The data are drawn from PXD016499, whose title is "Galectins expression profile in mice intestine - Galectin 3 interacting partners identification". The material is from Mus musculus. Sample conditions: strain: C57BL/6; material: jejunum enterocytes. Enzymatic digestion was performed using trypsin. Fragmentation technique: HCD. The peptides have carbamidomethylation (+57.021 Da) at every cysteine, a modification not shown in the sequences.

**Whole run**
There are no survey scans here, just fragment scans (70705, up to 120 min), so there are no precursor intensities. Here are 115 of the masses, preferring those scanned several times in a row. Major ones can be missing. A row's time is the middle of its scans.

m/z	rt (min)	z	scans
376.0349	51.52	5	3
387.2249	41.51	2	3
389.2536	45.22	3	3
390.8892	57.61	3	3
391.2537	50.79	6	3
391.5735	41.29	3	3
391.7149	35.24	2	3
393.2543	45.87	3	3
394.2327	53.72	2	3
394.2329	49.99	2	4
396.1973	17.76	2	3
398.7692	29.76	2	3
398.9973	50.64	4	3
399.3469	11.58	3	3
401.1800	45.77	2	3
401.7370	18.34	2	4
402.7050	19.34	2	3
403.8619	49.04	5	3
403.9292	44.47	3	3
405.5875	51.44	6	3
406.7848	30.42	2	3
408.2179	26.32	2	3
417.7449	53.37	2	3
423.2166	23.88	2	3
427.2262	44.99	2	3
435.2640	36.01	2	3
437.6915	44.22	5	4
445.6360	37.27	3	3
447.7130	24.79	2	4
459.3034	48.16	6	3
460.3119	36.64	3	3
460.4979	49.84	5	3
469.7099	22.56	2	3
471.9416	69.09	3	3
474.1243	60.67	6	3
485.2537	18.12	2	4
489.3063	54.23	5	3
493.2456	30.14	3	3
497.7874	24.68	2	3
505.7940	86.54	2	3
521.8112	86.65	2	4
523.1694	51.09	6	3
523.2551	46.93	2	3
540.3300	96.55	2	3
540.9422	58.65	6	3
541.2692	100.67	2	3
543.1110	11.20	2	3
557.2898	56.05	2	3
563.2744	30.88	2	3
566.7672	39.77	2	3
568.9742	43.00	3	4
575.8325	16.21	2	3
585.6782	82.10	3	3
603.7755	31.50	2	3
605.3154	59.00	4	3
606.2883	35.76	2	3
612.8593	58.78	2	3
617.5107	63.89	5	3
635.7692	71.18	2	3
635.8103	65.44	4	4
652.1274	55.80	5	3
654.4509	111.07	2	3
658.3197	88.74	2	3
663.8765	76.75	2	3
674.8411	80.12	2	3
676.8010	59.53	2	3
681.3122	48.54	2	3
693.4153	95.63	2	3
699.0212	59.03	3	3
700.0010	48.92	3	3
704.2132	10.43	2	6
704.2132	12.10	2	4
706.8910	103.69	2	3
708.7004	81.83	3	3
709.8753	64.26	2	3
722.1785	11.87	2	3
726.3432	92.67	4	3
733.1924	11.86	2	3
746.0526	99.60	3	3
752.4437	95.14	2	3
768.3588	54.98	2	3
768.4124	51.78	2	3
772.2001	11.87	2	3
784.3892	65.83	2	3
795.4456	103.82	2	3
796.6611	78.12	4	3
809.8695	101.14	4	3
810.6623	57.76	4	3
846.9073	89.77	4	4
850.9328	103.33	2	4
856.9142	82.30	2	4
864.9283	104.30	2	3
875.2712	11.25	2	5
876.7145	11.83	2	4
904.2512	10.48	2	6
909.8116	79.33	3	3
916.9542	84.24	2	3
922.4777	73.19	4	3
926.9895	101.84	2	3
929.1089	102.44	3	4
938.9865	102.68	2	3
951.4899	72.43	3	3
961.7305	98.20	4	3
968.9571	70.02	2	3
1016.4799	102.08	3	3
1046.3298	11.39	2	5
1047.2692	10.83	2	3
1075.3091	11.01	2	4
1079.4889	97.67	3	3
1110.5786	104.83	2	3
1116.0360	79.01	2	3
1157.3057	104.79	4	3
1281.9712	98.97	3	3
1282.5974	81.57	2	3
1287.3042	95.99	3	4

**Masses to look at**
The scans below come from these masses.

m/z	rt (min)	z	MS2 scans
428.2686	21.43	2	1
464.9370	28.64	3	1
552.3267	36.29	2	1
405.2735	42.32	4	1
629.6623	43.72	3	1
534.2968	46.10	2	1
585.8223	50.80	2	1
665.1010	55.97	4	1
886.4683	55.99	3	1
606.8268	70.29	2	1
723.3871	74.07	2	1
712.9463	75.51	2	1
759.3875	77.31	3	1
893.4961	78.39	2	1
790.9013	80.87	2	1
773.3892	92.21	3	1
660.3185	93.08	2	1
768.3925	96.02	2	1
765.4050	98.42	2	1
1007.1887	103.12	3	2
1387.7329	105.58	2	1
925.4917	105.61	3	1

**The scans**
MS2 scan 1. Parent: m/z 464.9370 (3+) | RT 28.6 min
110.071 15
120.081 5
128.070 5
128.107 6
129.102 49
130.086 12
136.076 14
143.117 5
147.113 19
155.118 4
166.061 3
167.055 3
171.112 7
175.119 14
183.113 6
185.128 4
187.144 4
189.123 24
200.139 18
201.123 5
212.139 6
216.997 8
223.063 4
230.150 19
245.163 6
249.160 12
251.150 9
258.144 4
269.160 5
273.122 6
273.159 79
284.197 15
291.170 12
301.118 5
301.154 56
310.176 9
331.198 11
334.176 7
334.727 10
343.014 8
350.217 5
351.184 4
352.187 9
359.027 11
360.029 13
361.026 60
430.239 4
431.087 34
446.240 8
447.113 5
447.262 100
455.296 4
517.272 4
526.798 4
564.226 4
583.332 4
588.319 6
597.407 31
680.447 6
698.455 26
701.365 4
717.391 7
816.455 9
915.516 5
Peaks accounted for:
- y1 +K, 147.113
- y7, 717.391
- y8 +V, 816.455
- y9 +V, 915.516
- y10 2+ +H, 526.798
- y11 2+ +I, 583.332
- y1-H2O, 129.102
- y1-NH3, 130.086
- a2, 200.139
- imm. H, 110.071
Likeliest peptide: NIIHVVGGNDVKK, 0.90

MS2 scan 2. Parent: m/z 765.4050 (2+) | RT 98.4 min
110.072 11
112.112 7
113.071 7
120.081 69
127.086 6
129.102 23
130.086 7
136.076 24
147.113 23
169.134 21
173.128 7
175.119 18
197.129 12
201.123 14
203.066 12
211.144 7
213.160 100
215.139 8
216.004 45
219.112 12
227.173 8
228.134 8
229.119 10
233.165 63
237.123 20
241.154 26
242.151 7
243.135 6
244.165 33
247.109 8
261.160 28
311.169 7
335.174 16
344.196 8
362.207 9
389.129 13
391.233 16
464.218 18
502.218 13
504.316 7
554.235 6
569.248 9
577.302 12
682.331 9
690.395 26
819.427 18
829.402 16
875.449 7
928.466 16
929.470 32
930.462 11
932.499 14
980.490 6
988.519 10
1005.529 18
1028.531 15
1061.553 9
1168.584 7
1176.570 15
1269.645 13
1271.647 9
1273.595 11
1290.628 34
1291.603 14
Peaks accounted for:
- y1 +K, 147.113
- y2 +P, 244.165
- y3 +F, 391.233
- y4 +L, 504.316
- y5 +W, 690.395
- y8 +SDI, 1005.529
- y10 +TY, 1269.645
- b2 +LF, 261.160
- b3 +T, 362.207
- y1-H2O, 129.102
- y1-NH3, 130.086
- y8-NH3, 988.519
- b3-H2O, 344.196
- a2, 233.165
- imm. F, 120.081
- imm. Y, 136.076
Likeliest peptide: LFTYSDIWLFPK, 0.99

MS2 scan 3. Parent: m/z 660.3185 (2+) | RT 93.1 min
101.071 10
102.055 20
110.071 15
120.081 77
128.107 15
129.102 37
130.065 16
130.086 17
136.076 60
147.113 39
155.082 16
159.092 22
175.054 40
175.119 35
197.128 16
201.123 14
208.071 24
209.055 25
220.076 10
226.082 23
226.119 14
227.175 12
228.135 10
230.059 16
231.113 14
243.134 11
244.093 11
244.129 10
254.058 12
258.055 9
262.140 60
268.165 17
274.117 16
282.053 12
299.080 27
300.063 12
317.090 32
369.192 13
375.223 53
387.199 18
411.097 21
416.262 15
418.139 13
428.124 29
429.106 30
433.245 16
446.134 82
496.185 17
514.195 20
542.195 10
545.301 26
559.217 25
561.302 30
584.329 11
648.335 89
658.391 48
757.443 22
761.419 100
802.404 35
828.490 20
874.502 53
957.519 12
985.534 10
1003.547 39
Peaks accounted for:
- y1 +K, 147.113
- y2 +D, 262.140
- y3 +L, 375.223
- y4 +W, 561.302
- y5 +S, 648.335
- y6 +I, 761.419
- y7 +I, 874.502
- y8 +E, 1003.547
- b2 +[+42.0106]-CN, 317.090
- b3 +E, 446.134
- b4 +I, 559.217
- y1-H2O, 129.102
- y1-NH3, 130.086
- y2-H2O, 244.129
- y8-H2O, 985.534
- b2-H2O, 299.080
- b2-NH3, 300.063
- b3-H2O, 428.124
- b3-NH3, 429.106
- b4-NH3, 542.195
- a1, 175.054
- a3, 418.139
- int(IS), 201.123
- int(NE-H2O), 226.082
- int(II), 227.175
- int(EI), 243.134
- int(NE), 244.093
- int(SW), 274.117
- int(ISW-H2O), 369.192
- int(ISW), 387.199
- imm. E, 102.055
- imm. W, 159.092
Likeliest peptide: [+42.0106]-CNEIISWLDK, 0.50; or something else, 0.50

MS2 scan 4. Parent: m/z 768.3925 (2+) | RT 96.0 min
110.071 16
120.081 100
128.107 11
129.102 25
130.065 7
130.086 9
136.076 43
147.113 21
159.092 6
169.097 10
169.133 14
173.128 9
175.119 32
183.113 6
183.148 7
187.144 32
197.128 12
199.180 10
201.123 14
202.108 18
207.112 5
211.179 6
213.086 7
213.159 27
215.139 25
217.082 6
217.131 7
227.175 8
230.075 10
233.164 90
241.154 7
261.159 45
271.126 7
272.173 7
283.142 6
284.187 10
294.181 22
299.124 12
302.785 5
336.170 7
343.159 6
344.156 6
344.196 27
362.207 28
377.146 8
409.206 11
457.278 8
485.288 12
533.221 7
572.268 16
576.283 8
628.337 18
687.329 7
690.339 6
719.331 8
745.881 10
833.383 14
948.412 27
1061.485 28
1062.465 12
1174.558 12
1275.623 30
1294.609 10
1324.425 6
Peaks accounted for:
- y1 +K, 147.113
- y2 +F, 294.181
- y3 +D, 409.206
- y4 +Y, 572.268
- y5 +F, 719.331
- y6 +N, 833.383
- y7 +D, 948.412
- y8 +I, 1061.485
- y9 +L, 1174.558
- y10 +T, 1275.623
- b2 +FI, 261.159
- b3 +T, 362.207
- y1-H2O, 129.102
- y1-NH3, 130.086
- b3-H2O, 344.196
- b4-H2O, 457.278
- a2, 233.164
- int(IT-CO), 187.144
- int(IT-H2O), 197.128
- int(LI-CO), 199.180
- int(IT), 215.139
- int(LI), 227.175
- int(DN), 230.075
- int(IDN), 343.159
- int(DNF), 377.146
- imm. F, 120.081
- imm. Y, 136.076
Likeliest peptide: FITLIDNFYDFK, 0.99

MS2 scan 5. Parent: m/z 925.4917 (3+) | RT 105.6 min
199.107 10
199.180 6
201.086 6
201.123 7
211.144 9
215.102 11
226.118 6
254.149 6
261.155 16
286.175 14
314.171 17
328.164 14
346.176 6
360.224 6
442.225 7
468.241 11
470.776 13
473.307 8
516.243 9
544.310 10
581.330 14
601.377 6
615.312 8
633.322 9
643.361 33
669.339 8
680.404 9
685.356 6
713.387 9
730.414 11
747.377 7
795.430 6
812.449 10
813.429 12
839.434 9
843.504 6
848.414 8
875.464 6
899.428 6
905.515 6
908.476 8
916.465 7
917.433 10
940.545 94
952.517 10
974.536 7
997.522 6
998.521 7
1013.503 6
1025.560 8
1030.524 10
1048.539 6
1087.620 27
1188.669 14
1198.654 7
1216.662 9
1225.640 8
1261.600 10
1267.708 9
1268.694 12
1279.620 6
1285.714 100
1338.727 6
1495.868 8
Peaks accounted for:
- y2 +NK, 261.155
- y3 +V, 360.224
- y4 +L, 473.307
- y5 +Q, 601.377
- y6 +E, 730.414
- y7 +L, 843.504
- y8 +P, 940.545
- y8 2+, 470.776
- y9 +F, 1087.620
- y9 2+, 544.310
- y10 +T, 1188.669
- y11 +P, 1285.714
- y11 2+, 643.361
- y13 +PL, 1495.868
- b2 +VD, 215.102
- b3 +V, 314.171
- b6 +FTA, 633.322
- b7 +N, 747.377
- b8 +T, 848.414
- b10 +SL, 1048.539
- b13 +SSG, 1279.620
- y6-NH3, 713.387
- y11-H2O, 1267.708
- y11-NH3, 1268.694
- b6-H2O, 615.312
- b9-H2O, 917.433
- b10-H2O, 1030.524
- b13-H2O, 1261.600
- a3, 286.175
- int(PT), 199.107
- int(SL), 201.123
- int(PL), 211.144
- int(PTF-H2O), 328.164
- int(PTF), 346.176
- int(PLEQL), 581.330
- int(PTFPLE), 685.356
Likeliest peptide: VDVFTANTSLSSGPLPTFPLEQLVNK, 0.99

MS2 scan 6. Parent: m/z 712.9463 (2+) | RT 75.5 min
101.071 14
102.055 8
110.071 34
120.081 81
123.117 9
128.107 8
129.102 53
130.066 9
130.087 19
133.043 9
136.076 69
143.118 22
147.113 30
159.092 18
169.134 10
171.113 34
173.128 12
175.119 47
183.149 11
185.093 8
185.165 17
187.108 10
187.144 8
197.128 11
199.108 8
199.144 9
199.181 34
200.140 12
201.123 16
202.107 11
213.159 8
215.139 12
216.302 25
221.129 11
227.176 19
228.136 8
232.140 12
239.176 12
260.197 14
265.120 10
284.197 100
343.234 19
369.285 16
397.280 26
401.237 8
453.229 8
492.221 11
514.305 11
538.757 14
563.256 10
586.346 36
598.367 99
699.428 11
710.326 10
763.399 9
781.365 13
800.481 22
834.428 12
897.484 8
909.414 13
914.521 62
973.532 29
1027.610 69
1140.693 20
Peaks accounted for:
- y1 +R, 175.119
- y4 +PWK, 586.346
- y5 +L, 699.428
- y6 +T, 800.481
- y7 +N, 914.521
- y8 +I, 1027.610
- y8 2+, 514.305
- y9 +I, 1140.693
- b2 +GL, 171.113
- b3 +L, 284.197
- b4 +I, 397.280
- y7-NH3, 897.484
- a2, 143.118
- a4, 369.285
- imm. W, 159.092
Likeliest peptide: GLLIINTLPWKR as its M+1 isotope, 0.99

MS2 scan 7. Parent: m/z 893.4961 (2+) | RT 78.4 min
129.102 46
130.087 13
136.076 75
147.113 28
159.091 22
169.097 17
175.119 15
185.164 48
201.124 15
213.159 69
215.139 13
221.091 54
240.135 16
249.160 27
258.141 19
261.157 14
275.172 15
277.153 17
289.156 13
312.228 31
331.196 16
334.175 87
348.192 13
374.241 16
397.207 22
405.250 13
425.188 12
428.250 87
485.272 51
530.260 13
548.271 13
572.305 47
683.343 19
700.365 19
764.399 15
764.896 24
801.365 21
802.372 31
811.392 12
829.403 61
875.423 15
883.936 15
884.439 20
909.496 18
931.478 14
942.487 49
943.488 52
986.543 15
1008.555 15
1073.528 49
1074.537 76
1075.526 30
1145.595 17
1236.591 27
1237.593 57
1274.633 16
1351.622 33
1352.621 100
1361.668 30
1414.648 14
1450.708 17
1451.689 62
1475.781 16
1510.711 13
Peaks accounted for:
- y1 +K, 147.113
- y2 +N, 261.157
- y3 +L, 374.241
- y10, 1145.595
- y11 +E, 1274.633
- y12 +S, 1361.668
- b2 +VI, 213.159
- b3 +V, 312.228
- y1-H2O, 129.102
- y1-NH3, 130.087
- a2, 185.164
Likeliest peptide: VIVLSEAEEESLILNK, 0.90

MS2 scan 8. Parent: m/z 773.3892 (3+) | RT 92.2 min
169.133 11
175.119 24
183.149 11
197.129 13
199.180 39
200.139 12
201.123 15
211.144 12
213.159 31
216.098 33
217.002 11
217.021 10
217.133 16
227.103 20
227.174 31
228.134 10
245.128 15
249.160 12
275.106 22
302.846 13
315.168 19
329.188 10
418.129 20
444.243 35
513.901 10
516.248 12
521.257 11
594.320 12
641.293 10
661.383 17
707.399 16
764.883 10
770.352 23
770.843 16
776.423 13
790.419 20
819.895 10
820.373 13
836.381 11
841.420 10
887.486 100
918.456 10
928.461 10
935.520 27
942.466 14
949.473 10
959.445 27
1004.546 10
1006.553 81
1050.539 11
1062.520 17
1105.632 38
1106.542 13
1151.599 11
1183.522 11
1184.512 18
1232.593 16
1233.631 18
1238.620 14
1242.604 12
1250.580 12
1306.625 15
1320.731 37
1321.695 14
Peaks accounted for:
- y6, 661.383
- y7 +E, 790.419
- y8 +P, 887.486
- y8 2+, 444.243
- y9 +Y, 1050.539
- y10 +T, 1151.599
- y11 +S, 1238.620
- b3 +[+42.0106]-EMD, 418.129
- b13 2+, 764.883
- b9-H2O, 1062.520
- b14-H2O 2+, 820.373
- a2, 275.106
Likeliest peptide: [+42.0106]-EMDIVVHTLSTYPELNSSIK, 0.40; or something else, 0.60

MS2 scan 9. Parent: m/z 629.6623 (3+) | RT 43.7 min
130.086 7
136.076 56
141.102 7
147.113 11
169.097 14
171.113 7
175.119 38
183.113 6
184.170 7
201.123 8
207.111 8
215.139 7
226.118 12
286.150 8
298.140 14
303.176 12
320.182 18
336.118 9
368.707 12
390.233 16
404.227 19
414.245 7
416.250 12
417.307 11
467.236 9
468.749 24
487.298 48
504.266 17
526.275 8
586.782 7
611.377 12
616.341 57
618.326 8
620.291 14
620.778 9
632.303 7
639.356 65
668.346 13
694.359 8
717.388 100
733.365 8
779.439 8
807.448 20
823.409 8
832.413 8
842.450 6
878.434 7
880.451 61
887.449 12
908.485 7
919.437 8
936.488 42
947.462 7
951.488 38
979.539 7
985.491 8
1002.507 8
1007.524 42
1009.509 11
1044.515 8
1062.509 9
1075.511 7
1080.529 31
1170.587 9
Peaks accounted for:
- y1 +R, 175.119
- y2 +Q, 303.176
- y4 +AI, 487.298
- y5 +E, 616.341
- y6 +T, 717.388
- y7 +Y, 880.451
- y8 +A, 951.488
- y9 +E, 1080.529
- y16 2+, 887.449
- b2 +LG, 171.113
- b4 +SR, 414.245
- b6 +PQ, 639.356
- b6 2+, 320.182
- b7 2+ +P, 368.707
- b8 +A, 807.448
- b8 2+, 404.227
- b9 +E, 936.488
- b9 2+, 468.749
- b10 +A, 1007.524
- b10 2+, 504.266
- b11 +Y, 1170.587
- y2-NH3, 286.150
- y16-H2O 2+, 878.434
- int(PA-CO), 141.102
- int(PA), 169.097
- int(PQ), 226.118
- int(PAE), 298.140
- imm. Y, 136.076
Likeliest peptide: LGSRPQPAEAYTEAIQR, 0.99

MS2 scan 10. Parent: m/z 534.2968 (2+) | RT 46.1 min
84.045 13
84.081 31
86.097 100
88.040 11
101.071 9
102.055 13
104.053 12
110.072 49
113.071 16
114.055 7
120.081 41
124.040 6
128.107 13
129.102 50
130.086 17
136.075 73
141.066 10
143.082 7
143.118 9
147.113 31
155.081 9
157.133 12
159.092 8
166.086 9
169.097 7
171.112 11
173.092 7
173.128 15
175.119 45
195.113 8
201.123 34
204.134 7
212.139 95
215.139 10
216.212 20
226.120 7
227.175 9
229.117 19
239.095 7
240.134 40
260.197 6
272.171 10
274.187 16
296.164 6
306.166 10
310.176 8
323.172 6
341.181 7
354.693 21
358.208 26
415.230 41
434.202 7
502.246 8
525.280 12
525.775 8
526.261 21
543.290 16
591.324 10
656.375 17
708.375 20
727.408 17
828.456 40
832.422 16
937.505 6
Peaks accounted for:
- y1 +K, 147.113
- y2 +G, 204.134
- y4 +PG, 358.208
- y5 +G, 415.230
- y6 +Q, 543.290
- y7 +I, 656.375
- y8 +A, 727.408
- y9 +T, 828.456
- b1 +[+26.0157]-N, 141.066
- b2 +V, 240.134
- b3 +T, 341.181
- y1-H2O, 129.102
- y1-NH3, 130.086
- y6-NH3, 526.261
- b3-H2O, 323.172
- a1, 113.071
- a2, 212.139
- int(GP), 155.081
- int(TA), 173.092
- int(VT-CO), 173.128
- int(VT), 201.123
- imm. Q-NH3, 84.045
- imm. K-NH3, 84.081
- imm. L/I, 86.097
- imm. Q, 101.071
Likeliest peptide: [+26.0157]-NVTAIQGPGGK, 0.85; or something else, 0.15

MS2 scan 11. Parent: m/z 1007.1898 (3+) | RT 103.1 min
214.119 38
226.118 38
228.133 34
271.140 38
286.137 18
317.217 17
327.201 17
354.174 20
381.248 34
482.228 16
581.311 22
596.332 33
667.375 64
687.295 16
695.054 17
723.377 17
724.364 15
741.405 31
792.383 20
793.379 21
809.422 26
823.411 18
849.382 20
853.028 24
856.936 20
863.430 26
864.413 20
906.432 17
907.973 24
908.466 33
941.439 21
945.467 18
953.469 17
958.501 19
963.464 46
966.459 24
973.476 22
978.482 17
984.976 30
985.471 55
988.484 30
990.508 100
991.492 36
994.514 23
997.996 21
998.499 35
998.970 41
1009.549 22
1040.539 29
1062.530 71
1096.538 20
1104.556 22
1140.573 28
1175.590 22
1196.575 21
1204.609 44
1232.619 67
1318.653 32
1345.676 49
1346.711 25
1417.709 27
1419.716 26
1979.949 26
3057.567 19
Peaks accounted for:
- y3 +LGK, 317.217
- y7, 809.422
- y9 +SI, 1009.549
- y15 2+, 856.936
- y18 2+ +PAV, 990.508
- y20 2+ +EV, 1104.556
- y22 2+ +EA, 1204.609
- y24 2+ +DI, 1318.653
- b2 +NV, 214.119
- b3 +G, 271.140
- b9, 941.439
- b10 +V, 1040.539
- b5-NH3, 482.228
- b7-H2O, 723.377
- b7-NH3, 724.364
- int(GLD), 286.137
Likeliest peptide: NVGLDIEAEVPAVKDM[+15.9949]LEASILDTYLGK, 0.90

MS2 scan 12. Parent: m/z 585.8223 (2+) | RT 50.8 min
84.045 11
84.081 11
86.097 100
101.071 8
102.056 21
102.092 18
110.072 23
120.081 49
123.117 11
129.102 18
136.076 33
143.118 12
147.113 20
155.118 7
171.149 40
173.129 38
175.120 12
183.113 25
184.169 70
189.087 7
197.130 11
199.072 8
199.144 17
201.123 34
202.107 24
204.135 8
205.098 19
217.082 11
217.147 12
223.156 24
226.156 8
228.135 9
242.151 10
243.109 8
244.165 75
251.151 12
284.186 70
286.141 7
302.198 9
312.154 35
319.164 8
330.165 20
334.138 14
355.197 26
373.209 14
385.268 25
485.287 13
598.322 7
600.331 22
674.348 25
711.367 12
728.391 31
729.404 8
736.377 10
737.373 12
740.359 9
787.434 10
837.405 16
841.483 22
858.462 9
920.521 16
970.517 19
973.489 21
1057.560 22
Peaks accounted for:
- y1 +K, 147.113
- y2 +P, 244.165
- y3 +E, 373.209
- y5 +NL, 600.331
- y6 +Q, 728.391
- y7 +L, 841.483
- y8 +E, 970.517
- y9 +S, 1057.560
- b2 +LS, 201.123
- b3 +E, 330.165
- y1-H2O, 129.102
- y2-H2O, 226.156
- y3-H2O, 355.197
- y6-NH3, 711.367
- b2-H2O, 183.113
- b3-H2O, 312.154
- a2, 173.129
- imm. E-H2O, 84.045
- imm. K-NH3, 84.081
- imm. L/I, 86.097
- imm. Q, 101.071
- imm. E, 102.056
Likeliest peptide: LSELQNLEPK, 0.99

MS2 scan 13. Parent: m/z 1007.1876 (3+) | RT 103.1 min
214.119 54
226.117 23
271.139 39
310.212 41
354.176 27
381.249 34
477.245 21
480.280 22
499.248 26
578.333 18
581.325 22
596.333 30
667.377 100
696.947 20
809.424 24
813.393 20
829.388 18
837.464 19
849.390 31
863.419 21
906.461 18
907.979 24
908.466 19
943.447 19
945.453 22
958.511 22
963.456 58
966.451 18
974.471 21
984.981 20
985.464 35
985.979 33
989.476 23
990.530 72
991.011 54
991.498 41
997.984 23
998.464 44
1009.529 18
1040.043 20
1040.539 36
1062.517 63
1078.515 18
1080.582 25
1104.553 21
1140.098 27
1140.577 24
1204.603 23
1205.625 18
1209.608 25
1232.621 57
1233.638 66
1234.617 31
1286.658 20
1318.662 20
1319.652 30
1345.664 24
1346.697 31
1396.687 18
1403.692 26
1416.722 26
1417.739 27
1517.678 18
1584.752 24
Same precursor as scan 11 and at about the same time. Recurring here: scan 11's b2, b3, b10, y7, y18 2+, y20 2+, y22 2+ and y24 2+.
Peaks accounted for:
- y4, 480.280
- y5 +T, 581.325
- y7 +LD, 809.424
- y10 +ASI, 1080.582
- y11 +E, 1209.608
- y14 +DM[+15.9949]L, 1584.752
- y16 2+ +VK, 906.461
- y18 2+ +PA, 990.530
- y19 2+ +V, 1040.043
- y20 2+ +E, 1104.553
- y21 2+ +A, 1140.098
- y22 2+ +E, 1204.603
- y24 2+ +DI, 1318.662
- y26 2+ +GL, 1403.692
- b2 +NV, 214.119
- b3 +G, 271.139
- b5 +LD, 499.248
- b10, 1040.539
- y18-CH4SO 2+, 958.511
- y24-CH4SO 2+, 1286.658
- b14-H2O, 1417.739
Likeliest peptide: NVGLDIEAEVPAVKDM[+15.9949]LEASILDTYLGK, 0.99

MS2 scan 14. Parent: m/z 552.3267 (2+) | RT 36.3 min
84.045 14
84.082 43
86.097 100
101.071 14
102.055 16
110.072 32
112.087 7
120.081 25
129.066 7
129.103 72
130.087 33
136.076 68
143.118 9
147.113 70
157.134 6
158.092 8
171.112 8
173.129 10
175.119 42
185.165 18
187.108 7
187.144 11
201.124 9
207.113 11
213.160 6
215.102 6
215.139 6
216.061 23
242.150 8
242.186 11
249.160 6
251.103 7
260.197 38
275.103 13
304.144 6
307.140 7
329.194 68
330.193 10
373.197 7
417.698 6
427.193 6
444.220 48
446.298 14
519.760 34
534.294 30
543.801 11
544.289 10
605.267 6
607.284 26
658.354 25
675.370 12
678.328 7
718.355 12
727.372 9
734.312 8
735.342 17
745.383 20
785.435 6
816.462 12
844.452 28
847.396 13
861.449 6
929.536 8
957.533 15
Peaks accounted for:
- y1 +K, 147.113
- y2 +L, 260.197
- y4 +SV, 446.298
- b6, 658.354
- b7 +S, 745.383
- b7 2+, 373.197
- b8 +V, 844.452
- b9 +L, 957.533
- y1-H2O, 129.103
- y1-NH3, 130.087
- y2-H2O, 242.186
- y9-H2O, 929.536
- b7-H2O, 727.372
- a8, 816.462
- imm. K-NH3, 84.082
- imm. L/I, 86.097
- imm. R-NH3, 112.087
Likeliest peptide: RLSSVDSVLK, 0.55; or something else, 0.45

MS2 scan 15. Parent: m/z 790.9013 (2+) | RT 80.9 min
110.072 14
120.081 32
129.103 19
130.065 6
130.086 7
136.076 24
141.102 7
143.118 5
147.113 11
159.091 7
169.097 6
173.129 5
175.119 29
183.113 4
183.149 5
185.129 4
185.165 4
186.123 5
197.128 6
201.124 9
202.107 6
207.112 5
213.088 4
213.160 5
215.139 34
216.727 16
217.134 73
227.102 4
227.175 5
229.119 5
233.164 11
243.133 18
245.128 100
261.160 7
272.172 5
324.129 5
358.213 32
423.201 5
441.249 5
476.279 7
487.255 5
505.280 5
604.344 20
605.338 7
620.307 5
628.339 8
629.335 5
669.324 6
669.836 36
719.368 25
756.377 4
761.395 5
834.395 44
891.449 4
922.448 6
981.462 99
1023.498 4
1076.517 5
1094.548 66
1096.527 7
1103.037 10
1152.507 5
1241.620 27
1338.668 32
Peaks accounted for:
- y1 +R, 175.119
- y4 +TSL, 476.279
- y5 +Q, 604.344
- y6 +D, 719.368
- y7 +D, 834.395
- y8 +F, 981.462
- y9 +I, 1094.548
- y10 +F, 1241.620
- y11 +P, 1338.668
- y11 2+, 669.836
- b2 +LE, 243.133
- b4 +PF, 487.255
- a2, 215.139
- int(SL-CO), 173.129
- int(SL-H2O), 183.113
- int(SL), 201.124
- int(PF-CO), 217.134
- int(EP), 227.102
- int(FI-CO), 233.164
- int(PF), 245.128
- int(FI), 261.160
- int(PFI), 358.213
- int(PFIF), 505.280
- int(PFIFD), 620.307
- imm. F, 120.081
Likeliest peptide: LEPFIFDDQTSLR, 0.99

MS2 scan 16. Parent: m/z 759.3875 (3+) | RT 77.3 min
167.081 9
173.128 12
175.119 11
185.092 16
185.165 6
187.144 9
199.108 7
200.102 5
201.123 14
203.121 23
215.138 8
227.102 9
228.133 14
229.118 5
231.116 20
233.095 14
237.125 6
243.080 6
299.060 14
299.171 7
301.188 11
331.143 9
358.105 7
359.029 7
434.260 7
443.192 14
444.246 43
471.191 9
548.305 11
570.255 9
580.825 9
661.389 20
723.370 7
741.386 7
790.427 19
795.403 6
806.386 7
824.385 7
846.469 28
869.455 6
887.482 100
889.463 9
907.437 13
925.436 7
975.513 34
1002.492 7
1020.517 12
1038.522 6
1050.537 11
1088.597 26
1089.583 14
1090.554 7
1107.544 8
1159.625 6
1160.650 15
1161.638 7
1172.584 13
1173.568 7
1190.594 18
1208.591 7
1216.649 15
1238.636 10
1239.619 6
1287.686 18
Peaks accounted for:
- y4, 434.260
- y5 +N, 548.305
- y6 +L, 661.389
- y7 +E, 790.427
- y8 +P, 887.482
- y8 2+, 444.246
- y9 +Y, 1050.537
- y11 +ST, 1238.636
- y14 2+ +HTL, 795.403
- b7, 824.385
- b8 +T, 925.436
- b9 +L, 1038.522
- b2-H2O, 243.080
- b3-H2O, 358.105
- b4-H2O, 471.191
- b5-H2O, 570.255
- b7-H2O, 806.386
- b8-H2O, 907.437
- b9-H2O, 1020.517
- b10-H2O, 1107.544
- b11-H2O, 1208.591
- a2, 233.095
- int(LS-CO), 173.128
- int(TL-CO), 187.144
- int(PE-CO), 199.108
- int(LS), 201.123
- int(TL), 215.138
- int(PE), 227.102
- int(LN), 228.133
- int(DI), 229.118
Likeliest peptide: EMDIVVHTLSTYPELNSSIK, 0.99
Probable second peptide in the scan: VMAGALEGDLFIGPK/2 at m/z 759.41, with b2 231.116, y3 301.188, y8 846.469, y9 975.513, y10 1088.597, y11 1159.625, y12 1216.649, y13 1287.686

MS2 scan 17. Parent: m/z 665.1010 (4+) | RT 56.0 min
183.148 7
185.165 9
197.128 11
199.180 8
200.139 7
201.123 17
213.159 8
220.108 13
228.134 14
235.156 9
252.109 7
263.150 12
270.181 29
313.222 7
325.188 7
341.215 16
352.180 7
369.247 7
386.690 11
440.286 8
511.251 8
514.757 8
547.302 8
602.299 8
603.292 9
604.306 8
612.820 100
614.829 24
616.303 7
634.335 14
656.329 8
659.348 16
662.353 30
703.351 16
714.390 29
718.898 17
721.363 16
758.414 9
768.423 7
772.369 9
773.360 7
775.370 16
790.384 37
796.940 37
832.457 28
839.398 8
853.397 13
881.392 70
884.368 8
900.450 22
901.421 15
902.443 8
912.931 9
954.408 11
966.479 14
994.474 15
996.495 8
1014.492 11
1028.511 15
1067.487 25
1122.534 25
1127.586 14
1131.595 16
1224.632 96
Peaks accounted for:
- y6, 714.390
- y8 +GE, 900.450
- y9 +Q, 1028.511
- y9 2+, 514.757
- y10 +V, 1127.586
- y11 +P, 1224.632
- y11 2+, 612.820
- y12 2+ +V, 662.353
- y13 2+ +L, 718.898
- y14 2+ +V, 768.423
- y15 2+ +G, 796.940
- y16 2+ +A, 832.457
- b5, 547.302
- b6 +S, 634.335
- b7 +S, 721.363
- b8 +C, 881.392
- b9 +I, 994.474
- b11 +AG, 1122.534
- y11-NH3 2+, 604.306
- b7-H2O, 703.351
- b7-H2O 2+, 352.180
- b12-H2O 2+, 602.299
- a8, 853.397
- a9, 966.479
- int(VL-CO), 185.165
- int(VP), 197.128
- int(VQ-CO), 200.139
- int(VL), 213.159
- int(VQ), 228.134
- int(GVL), 270.181
- int(PVQ), 325.188
- int(IAGV), 341.215
- int(GVLV), 369.247
- int(PVQGE), 511.251
Likeliest peptide: RYLGGSSCIAGVLVPVQGEPGRQEK, 0.99

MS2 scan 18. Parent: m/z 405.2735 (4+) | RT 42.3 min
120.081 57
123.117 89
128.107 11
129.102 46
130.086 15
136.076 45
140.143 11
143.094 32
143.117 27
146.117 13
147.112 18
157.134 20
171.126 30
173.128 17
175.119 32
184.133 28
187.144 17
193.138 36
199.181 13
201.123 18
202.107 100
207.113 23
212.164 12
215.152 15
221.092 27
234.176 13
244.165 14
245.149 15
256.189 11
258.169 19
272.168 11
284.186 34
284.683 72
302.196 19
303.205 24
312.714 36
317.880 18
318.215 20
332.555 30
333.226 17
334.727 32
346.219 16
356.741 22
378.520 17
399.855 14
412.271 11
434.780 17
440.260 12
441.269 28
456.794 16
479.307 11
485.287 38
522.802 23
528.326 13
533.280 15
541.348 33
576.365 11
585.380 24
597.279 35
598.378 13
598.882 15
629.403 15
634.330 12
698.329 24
Peaks accounted for: no assignments
Likeliest peptide: no confident match

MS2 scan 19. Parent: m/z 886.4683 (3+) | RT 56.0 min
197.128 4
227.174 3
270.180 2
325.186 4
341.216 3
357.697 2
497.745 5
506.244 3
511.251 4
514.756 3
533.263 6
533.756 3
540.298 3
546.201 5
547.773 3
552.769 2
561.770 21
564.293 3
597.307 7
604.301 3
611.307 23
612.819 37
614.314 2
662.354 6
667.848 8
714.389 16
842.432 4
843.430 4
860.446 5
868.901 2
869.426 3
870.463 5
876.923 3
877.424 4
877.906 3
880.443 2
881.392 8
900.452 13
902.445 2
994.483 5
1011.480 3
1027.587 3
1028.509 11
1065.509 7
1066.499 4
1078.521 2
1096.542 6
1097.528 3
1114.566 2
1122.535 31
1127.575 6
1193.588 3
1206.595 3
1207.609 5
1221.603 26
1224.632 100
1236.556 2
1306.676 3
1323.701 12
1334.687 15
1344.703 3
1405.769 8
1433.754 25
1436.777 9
Same neutral mass as scan 17, at another charge and at about the same time. The peaks in common include that scan's y6, y8, y9, y9 2+, y10, y11, y11 2+ and y12 2+.
Peaks accounted for:
- y6, 714.389
- y6 2+, 357.697
- y7 +E, 843.430
- y8 +G, 900.452
- y9 +Q, 1028.509
- y9 2+, 514.756
- y10 +V, 1127.575
- y10 2+, 564.293
- y11 +P, 1224.632
- y11 2+, 612.819
- y12 +V, 1323.701
- y12 2+, 662.354
- y13 +L, 1436.777
- b8, 881.392
- b9 +I, 994.483
- b9 2+, 497.745
- b10 +A, 1065.509
- b10 2+, 533.263
- b11 +G, 1122.535
- b11 2+, 561.770
- b12 +V, 1221.603
- b12 2+, 611.307
- b13 +L, 1334.687
- b13 2+, 667.848
- b14 +V, 1433.754
- y9-NH3, 1011.480
- y9-NH3 2+, 506.244
- y11-NH3, 1207.609
- y11-NH3 2+, 604.301
- y12-NH3, 1306.676
- b11-H2O 2+, 552.769
- b17-H2O 2+, 870.463
- a14, 1405.769
- int(VP), 197.128
- int(GVL), 270.180
- int(PVQ), 325.186
- int(IAGV), 341.216
- int(PVQGE), 511.251
Likeliest peptide: RYLGGSSCIAGVLVPVQGEPGRQEK, 0.99

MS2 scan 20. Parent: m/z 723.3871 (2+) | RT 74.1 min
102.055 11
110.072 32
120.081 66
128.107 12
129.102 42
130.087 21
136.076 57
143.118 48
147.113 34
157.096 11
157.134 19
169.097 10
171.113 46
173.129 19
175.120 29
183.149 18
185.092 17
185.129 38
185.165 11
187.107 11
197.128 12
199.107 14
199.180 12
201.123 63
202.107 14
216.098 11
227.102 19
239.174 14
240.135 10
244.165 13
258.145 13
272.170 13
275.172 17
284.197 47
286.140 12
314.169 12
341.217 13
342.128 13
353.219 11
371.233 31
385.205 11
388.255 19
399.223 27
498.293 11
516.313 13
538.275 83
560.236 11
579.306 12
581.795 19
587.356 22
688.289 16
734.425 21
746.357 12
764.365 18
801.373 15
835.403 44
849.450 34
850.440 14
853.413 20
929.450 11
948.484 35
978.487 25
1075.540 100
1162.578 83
Peaks accounted for:
- y1 +K, 147.113
- y2 +Q, 275.172
- y3 +L, 388.255
- y4 +Q, 516.313
- y5 +A, 587.356
- y6 +F, 734.425
- y7 +D, 849.450
- y8 +E, 978.487
- y9 +P, 1075.540
- y9 2+, 538.275
- y10 +S, 1162.578
- y10 2+, 581.795
- b2 +GL, 171.113
- b3 +I, 284.197
- b4 +S, 371.233
- y1-H2O, 129.102
- y1-NH3, 130.087
- y2-NH3, 258.145
- b4-H2O, 353.219
- b6-H2O, 579.306
- a2, 143.118
- int(SP-CO), 157.096
- int(IS-CO), 173.129
- int(SP), 185.092
- int(PE-CO), 199.107
- int(IS), 201.123
- int(PE), 227.102
- int(PED), 342.128
- int(PEDFA), 560.236
- imm. E, 102.055
- imm. F, 120.081
Likeliest peptide: GLISPEDFAQLQK, 0.99

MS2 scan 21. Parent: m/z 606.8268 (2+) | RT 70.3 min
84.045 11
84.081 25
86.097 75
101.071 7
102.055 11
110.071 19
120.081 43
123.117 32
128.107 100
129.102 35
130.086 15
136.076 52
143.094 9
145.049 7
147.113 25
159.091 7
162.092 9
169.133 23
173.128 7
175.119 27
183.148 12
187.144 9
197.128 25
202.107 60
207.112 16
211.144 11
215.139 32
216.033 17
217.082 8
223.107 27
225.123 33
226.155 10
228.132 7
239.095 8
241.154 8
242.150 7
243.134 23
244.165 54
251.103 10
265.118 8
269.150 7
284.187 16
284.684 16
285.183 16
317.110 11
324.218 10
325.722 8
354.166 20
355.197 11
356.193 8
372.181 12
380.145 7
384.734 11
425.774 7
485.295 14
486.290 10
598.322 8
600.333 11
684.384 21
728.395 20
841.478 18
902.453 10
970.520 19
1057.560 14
Compared with scan 12, the neutral mass is about 42.01 Da heavier. The peaks in common include scan 12's y1, y2, y5, y6, y7, y8 and y9. Moved by the same mass: that scan's b2 to 243.134, b3 to 372.181.
Peaks accounted for:
- y1 +K, 147.113
- y2 +P, 244.165
- y4 +LE, 486.290
- y5 +N, 600.333
- y6 +Q, 728.395
- y7 +L, 841.478
- y8 +E, 970.520
- y9 +S, 1057.560
- b2 +[+42.0106]-LS, 243.134
- b3 +E, 372.181
- y1-H2O, 129.102
- y1-NH3, 130.086
- y2-H2O, 226.155
- y3-H2O, 355.197
- b2-H2O, 225.123
- b3-H2O, 354.166
- a1, 128.107
- a2, 215.139
- precursor-NH3 2+, 598.322
- int(SE), 217.082
- int(NL), 228.132
- int(LQ), 242.150
- int(LQN), 356.193
- imm. E-H2O, 84.045
- imm. K-NH3, 84.081
- imm. L/I, 86.097
- imm. Q, 101.071
- imm. E, 102.055
Likeliest peptide: [+42.0106]-LSELQNLEPK, 0.85; or something else, 0.15

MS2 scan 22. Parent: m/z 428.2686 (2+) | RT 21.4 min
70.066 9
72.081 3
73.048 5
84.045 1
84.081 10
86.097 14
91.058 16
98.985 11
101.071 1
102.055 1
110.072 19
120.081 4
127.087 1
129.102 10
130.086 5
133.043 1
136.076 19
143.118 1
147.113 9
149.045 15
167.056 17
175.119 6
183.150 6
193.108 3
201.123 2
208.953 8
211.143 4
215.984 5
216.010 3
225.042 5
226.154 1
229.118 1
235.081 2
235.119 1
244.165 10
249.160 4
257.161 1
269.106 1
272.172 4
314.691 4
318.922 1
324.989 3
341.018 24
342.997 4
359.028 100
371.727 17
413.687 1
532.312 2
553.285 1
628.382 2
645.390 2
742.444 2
Peaks accounted for:
- y1 +K, 147.113
- y4 +EQK, 532.312
- y5 +L, 645.390
- y6 +P, 742.444
- y6 2+, 371.727
- b2 +LP, 211.143
- y1-H2O, 129.102
- y1-NH3, 130.086
- y5-NH3 2+, 314.691
- a2, 183.150
- imm. P, 70.066
- imm. E-H2O, 84.045
- imm. K-NH3, 84.081
- imm. L/I, 86.097
- imm. Q, 101.071
- imm. E, 102.055
Likeliest peptide: LPLEQKK, 0.50; or something else, 0.50

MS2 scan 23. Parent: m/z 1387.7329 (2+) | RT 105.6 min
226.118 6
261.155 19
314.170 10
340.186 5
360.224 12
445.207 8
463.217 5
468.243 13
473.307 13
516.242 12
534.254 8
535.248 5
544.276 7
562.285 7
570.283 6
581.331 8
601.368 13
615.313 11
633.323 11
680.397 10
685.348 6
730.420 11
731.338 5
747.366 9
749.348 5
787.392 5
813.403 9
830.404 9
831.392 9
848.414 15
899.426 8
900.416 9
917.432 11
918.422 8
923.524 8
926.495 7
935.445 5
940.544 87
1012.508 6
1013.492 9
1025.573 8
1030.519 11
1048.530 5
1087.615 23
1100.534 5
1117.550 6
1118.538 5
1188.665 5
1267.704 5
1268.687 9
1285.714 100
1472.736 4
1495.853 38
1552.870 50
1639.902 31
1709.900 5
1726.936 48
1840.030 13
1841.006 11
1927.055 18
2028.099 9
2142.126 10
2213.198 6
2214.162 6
The same neutral mass as scan 5, at another charge and at about the same time. Recurring here: that scan's y3, y4, y5, y8, y9, y10, y11 and y13.
Peaks accounted for:
- y2 +NK, 261.155
- y3 +V, 360.224
- y4 +L, 473.307
- y5 +Q, 601.368
- y8 +PLE, 940.544
- y9 +F, 1087.615
- y10 +T, 1188.665
- y11 +P, 1285.714
- y13 +PL, 1495.853
- y14 +G, 1552.870
- y15 +S, 1639.902
- y16 +S, 1726.936
- y17 +L, 1840.030
- y18 +S, 1927.055
- y19 +T, 2028.099
- y20 +N, 2142.126
- b3 +VDV, 314.170
- b5 +FT, 562.285
- b6 +A, 633.323
- b7 +N, 747.366
- b8 +T, 848.414
- b9 +S, 935.445
- b10 +L, 1048.530
- y8-NH3, 923.524
- y11-H2O, 1267.704
- y11-NH3, 1268.687
- y16-NH3, 1709.900
- b5-H2O, 544.276
- b6-H2O, 615.313
- b8-H2O, 830.404
- b8-NH3, 831.392
- b9-H2O, 917.432
- b9-NH3, 918.422
- b10-H2O, 1030.519
- b11-H2O, 1117.550
- b11-NH3, 1118.538
- b15-NH3, 1472.736
- int(PLE), 340.186
- int(DVFT), 463.217
- int(PLEQ), 468.243
- int(PLEQL), 581.331
- int(PLEQLV), 680.397
Likeliest peptide: VDVFTANTSLSSGPLPTFPLEQLVNK, 0.99

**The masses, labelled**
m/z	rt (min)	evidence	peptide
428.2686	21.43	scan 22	LPLEQKK (uncertain)
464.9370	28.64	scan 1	NIIHVVGGNDVKK
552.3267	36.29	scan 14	RLSSVDSVLK (uncertain)
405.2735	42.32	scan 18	not assigned
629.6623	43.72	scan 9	LGSRPQPAEAYTEAIQR
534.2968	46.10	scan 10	[+26.0157]-NVTAIQGPGGK
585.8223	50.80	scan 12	LSELQNLEPK
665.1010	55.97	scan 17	RYLGGSSCIAGVLVPVQGEPGRQEK
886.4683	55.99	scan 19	RYLGGSSCIAGVLVPVQGEPGRQEK
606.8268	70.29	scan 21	[+42.0106]-LSELQNLEPK
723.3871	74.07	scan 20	GLISPEDFAQLQK
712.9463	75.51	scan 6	GLLIINTLPWKR as its M+1 isotope
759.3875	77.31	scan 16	EMDIVVHTLSTYPELNSSIK
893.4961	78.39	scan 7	VIVLSEAEEESLILNK
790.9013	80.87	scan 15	LEPFIFDDQTSLR
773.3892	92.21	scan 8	[+42.0106]-EMDIVVHTLSTYPELNSSIK (only a guess)
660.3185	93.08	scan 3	[+42.0106]-CNEIISWLDK (uncertain)
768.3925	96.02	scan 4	FITLIDNFYDFK
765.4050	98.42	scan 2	LFTYSDIWLFPK
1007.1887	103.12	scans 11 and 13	NVGLDIEAEVPAVKDM[+15.9949]LEASILDTYLGK
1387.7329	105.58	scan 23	VDVFTANTSLSSGPLPTFPLEQLVNK
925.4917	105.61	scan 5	VDVFTANTSLSSGPLPTFPLEQLVNK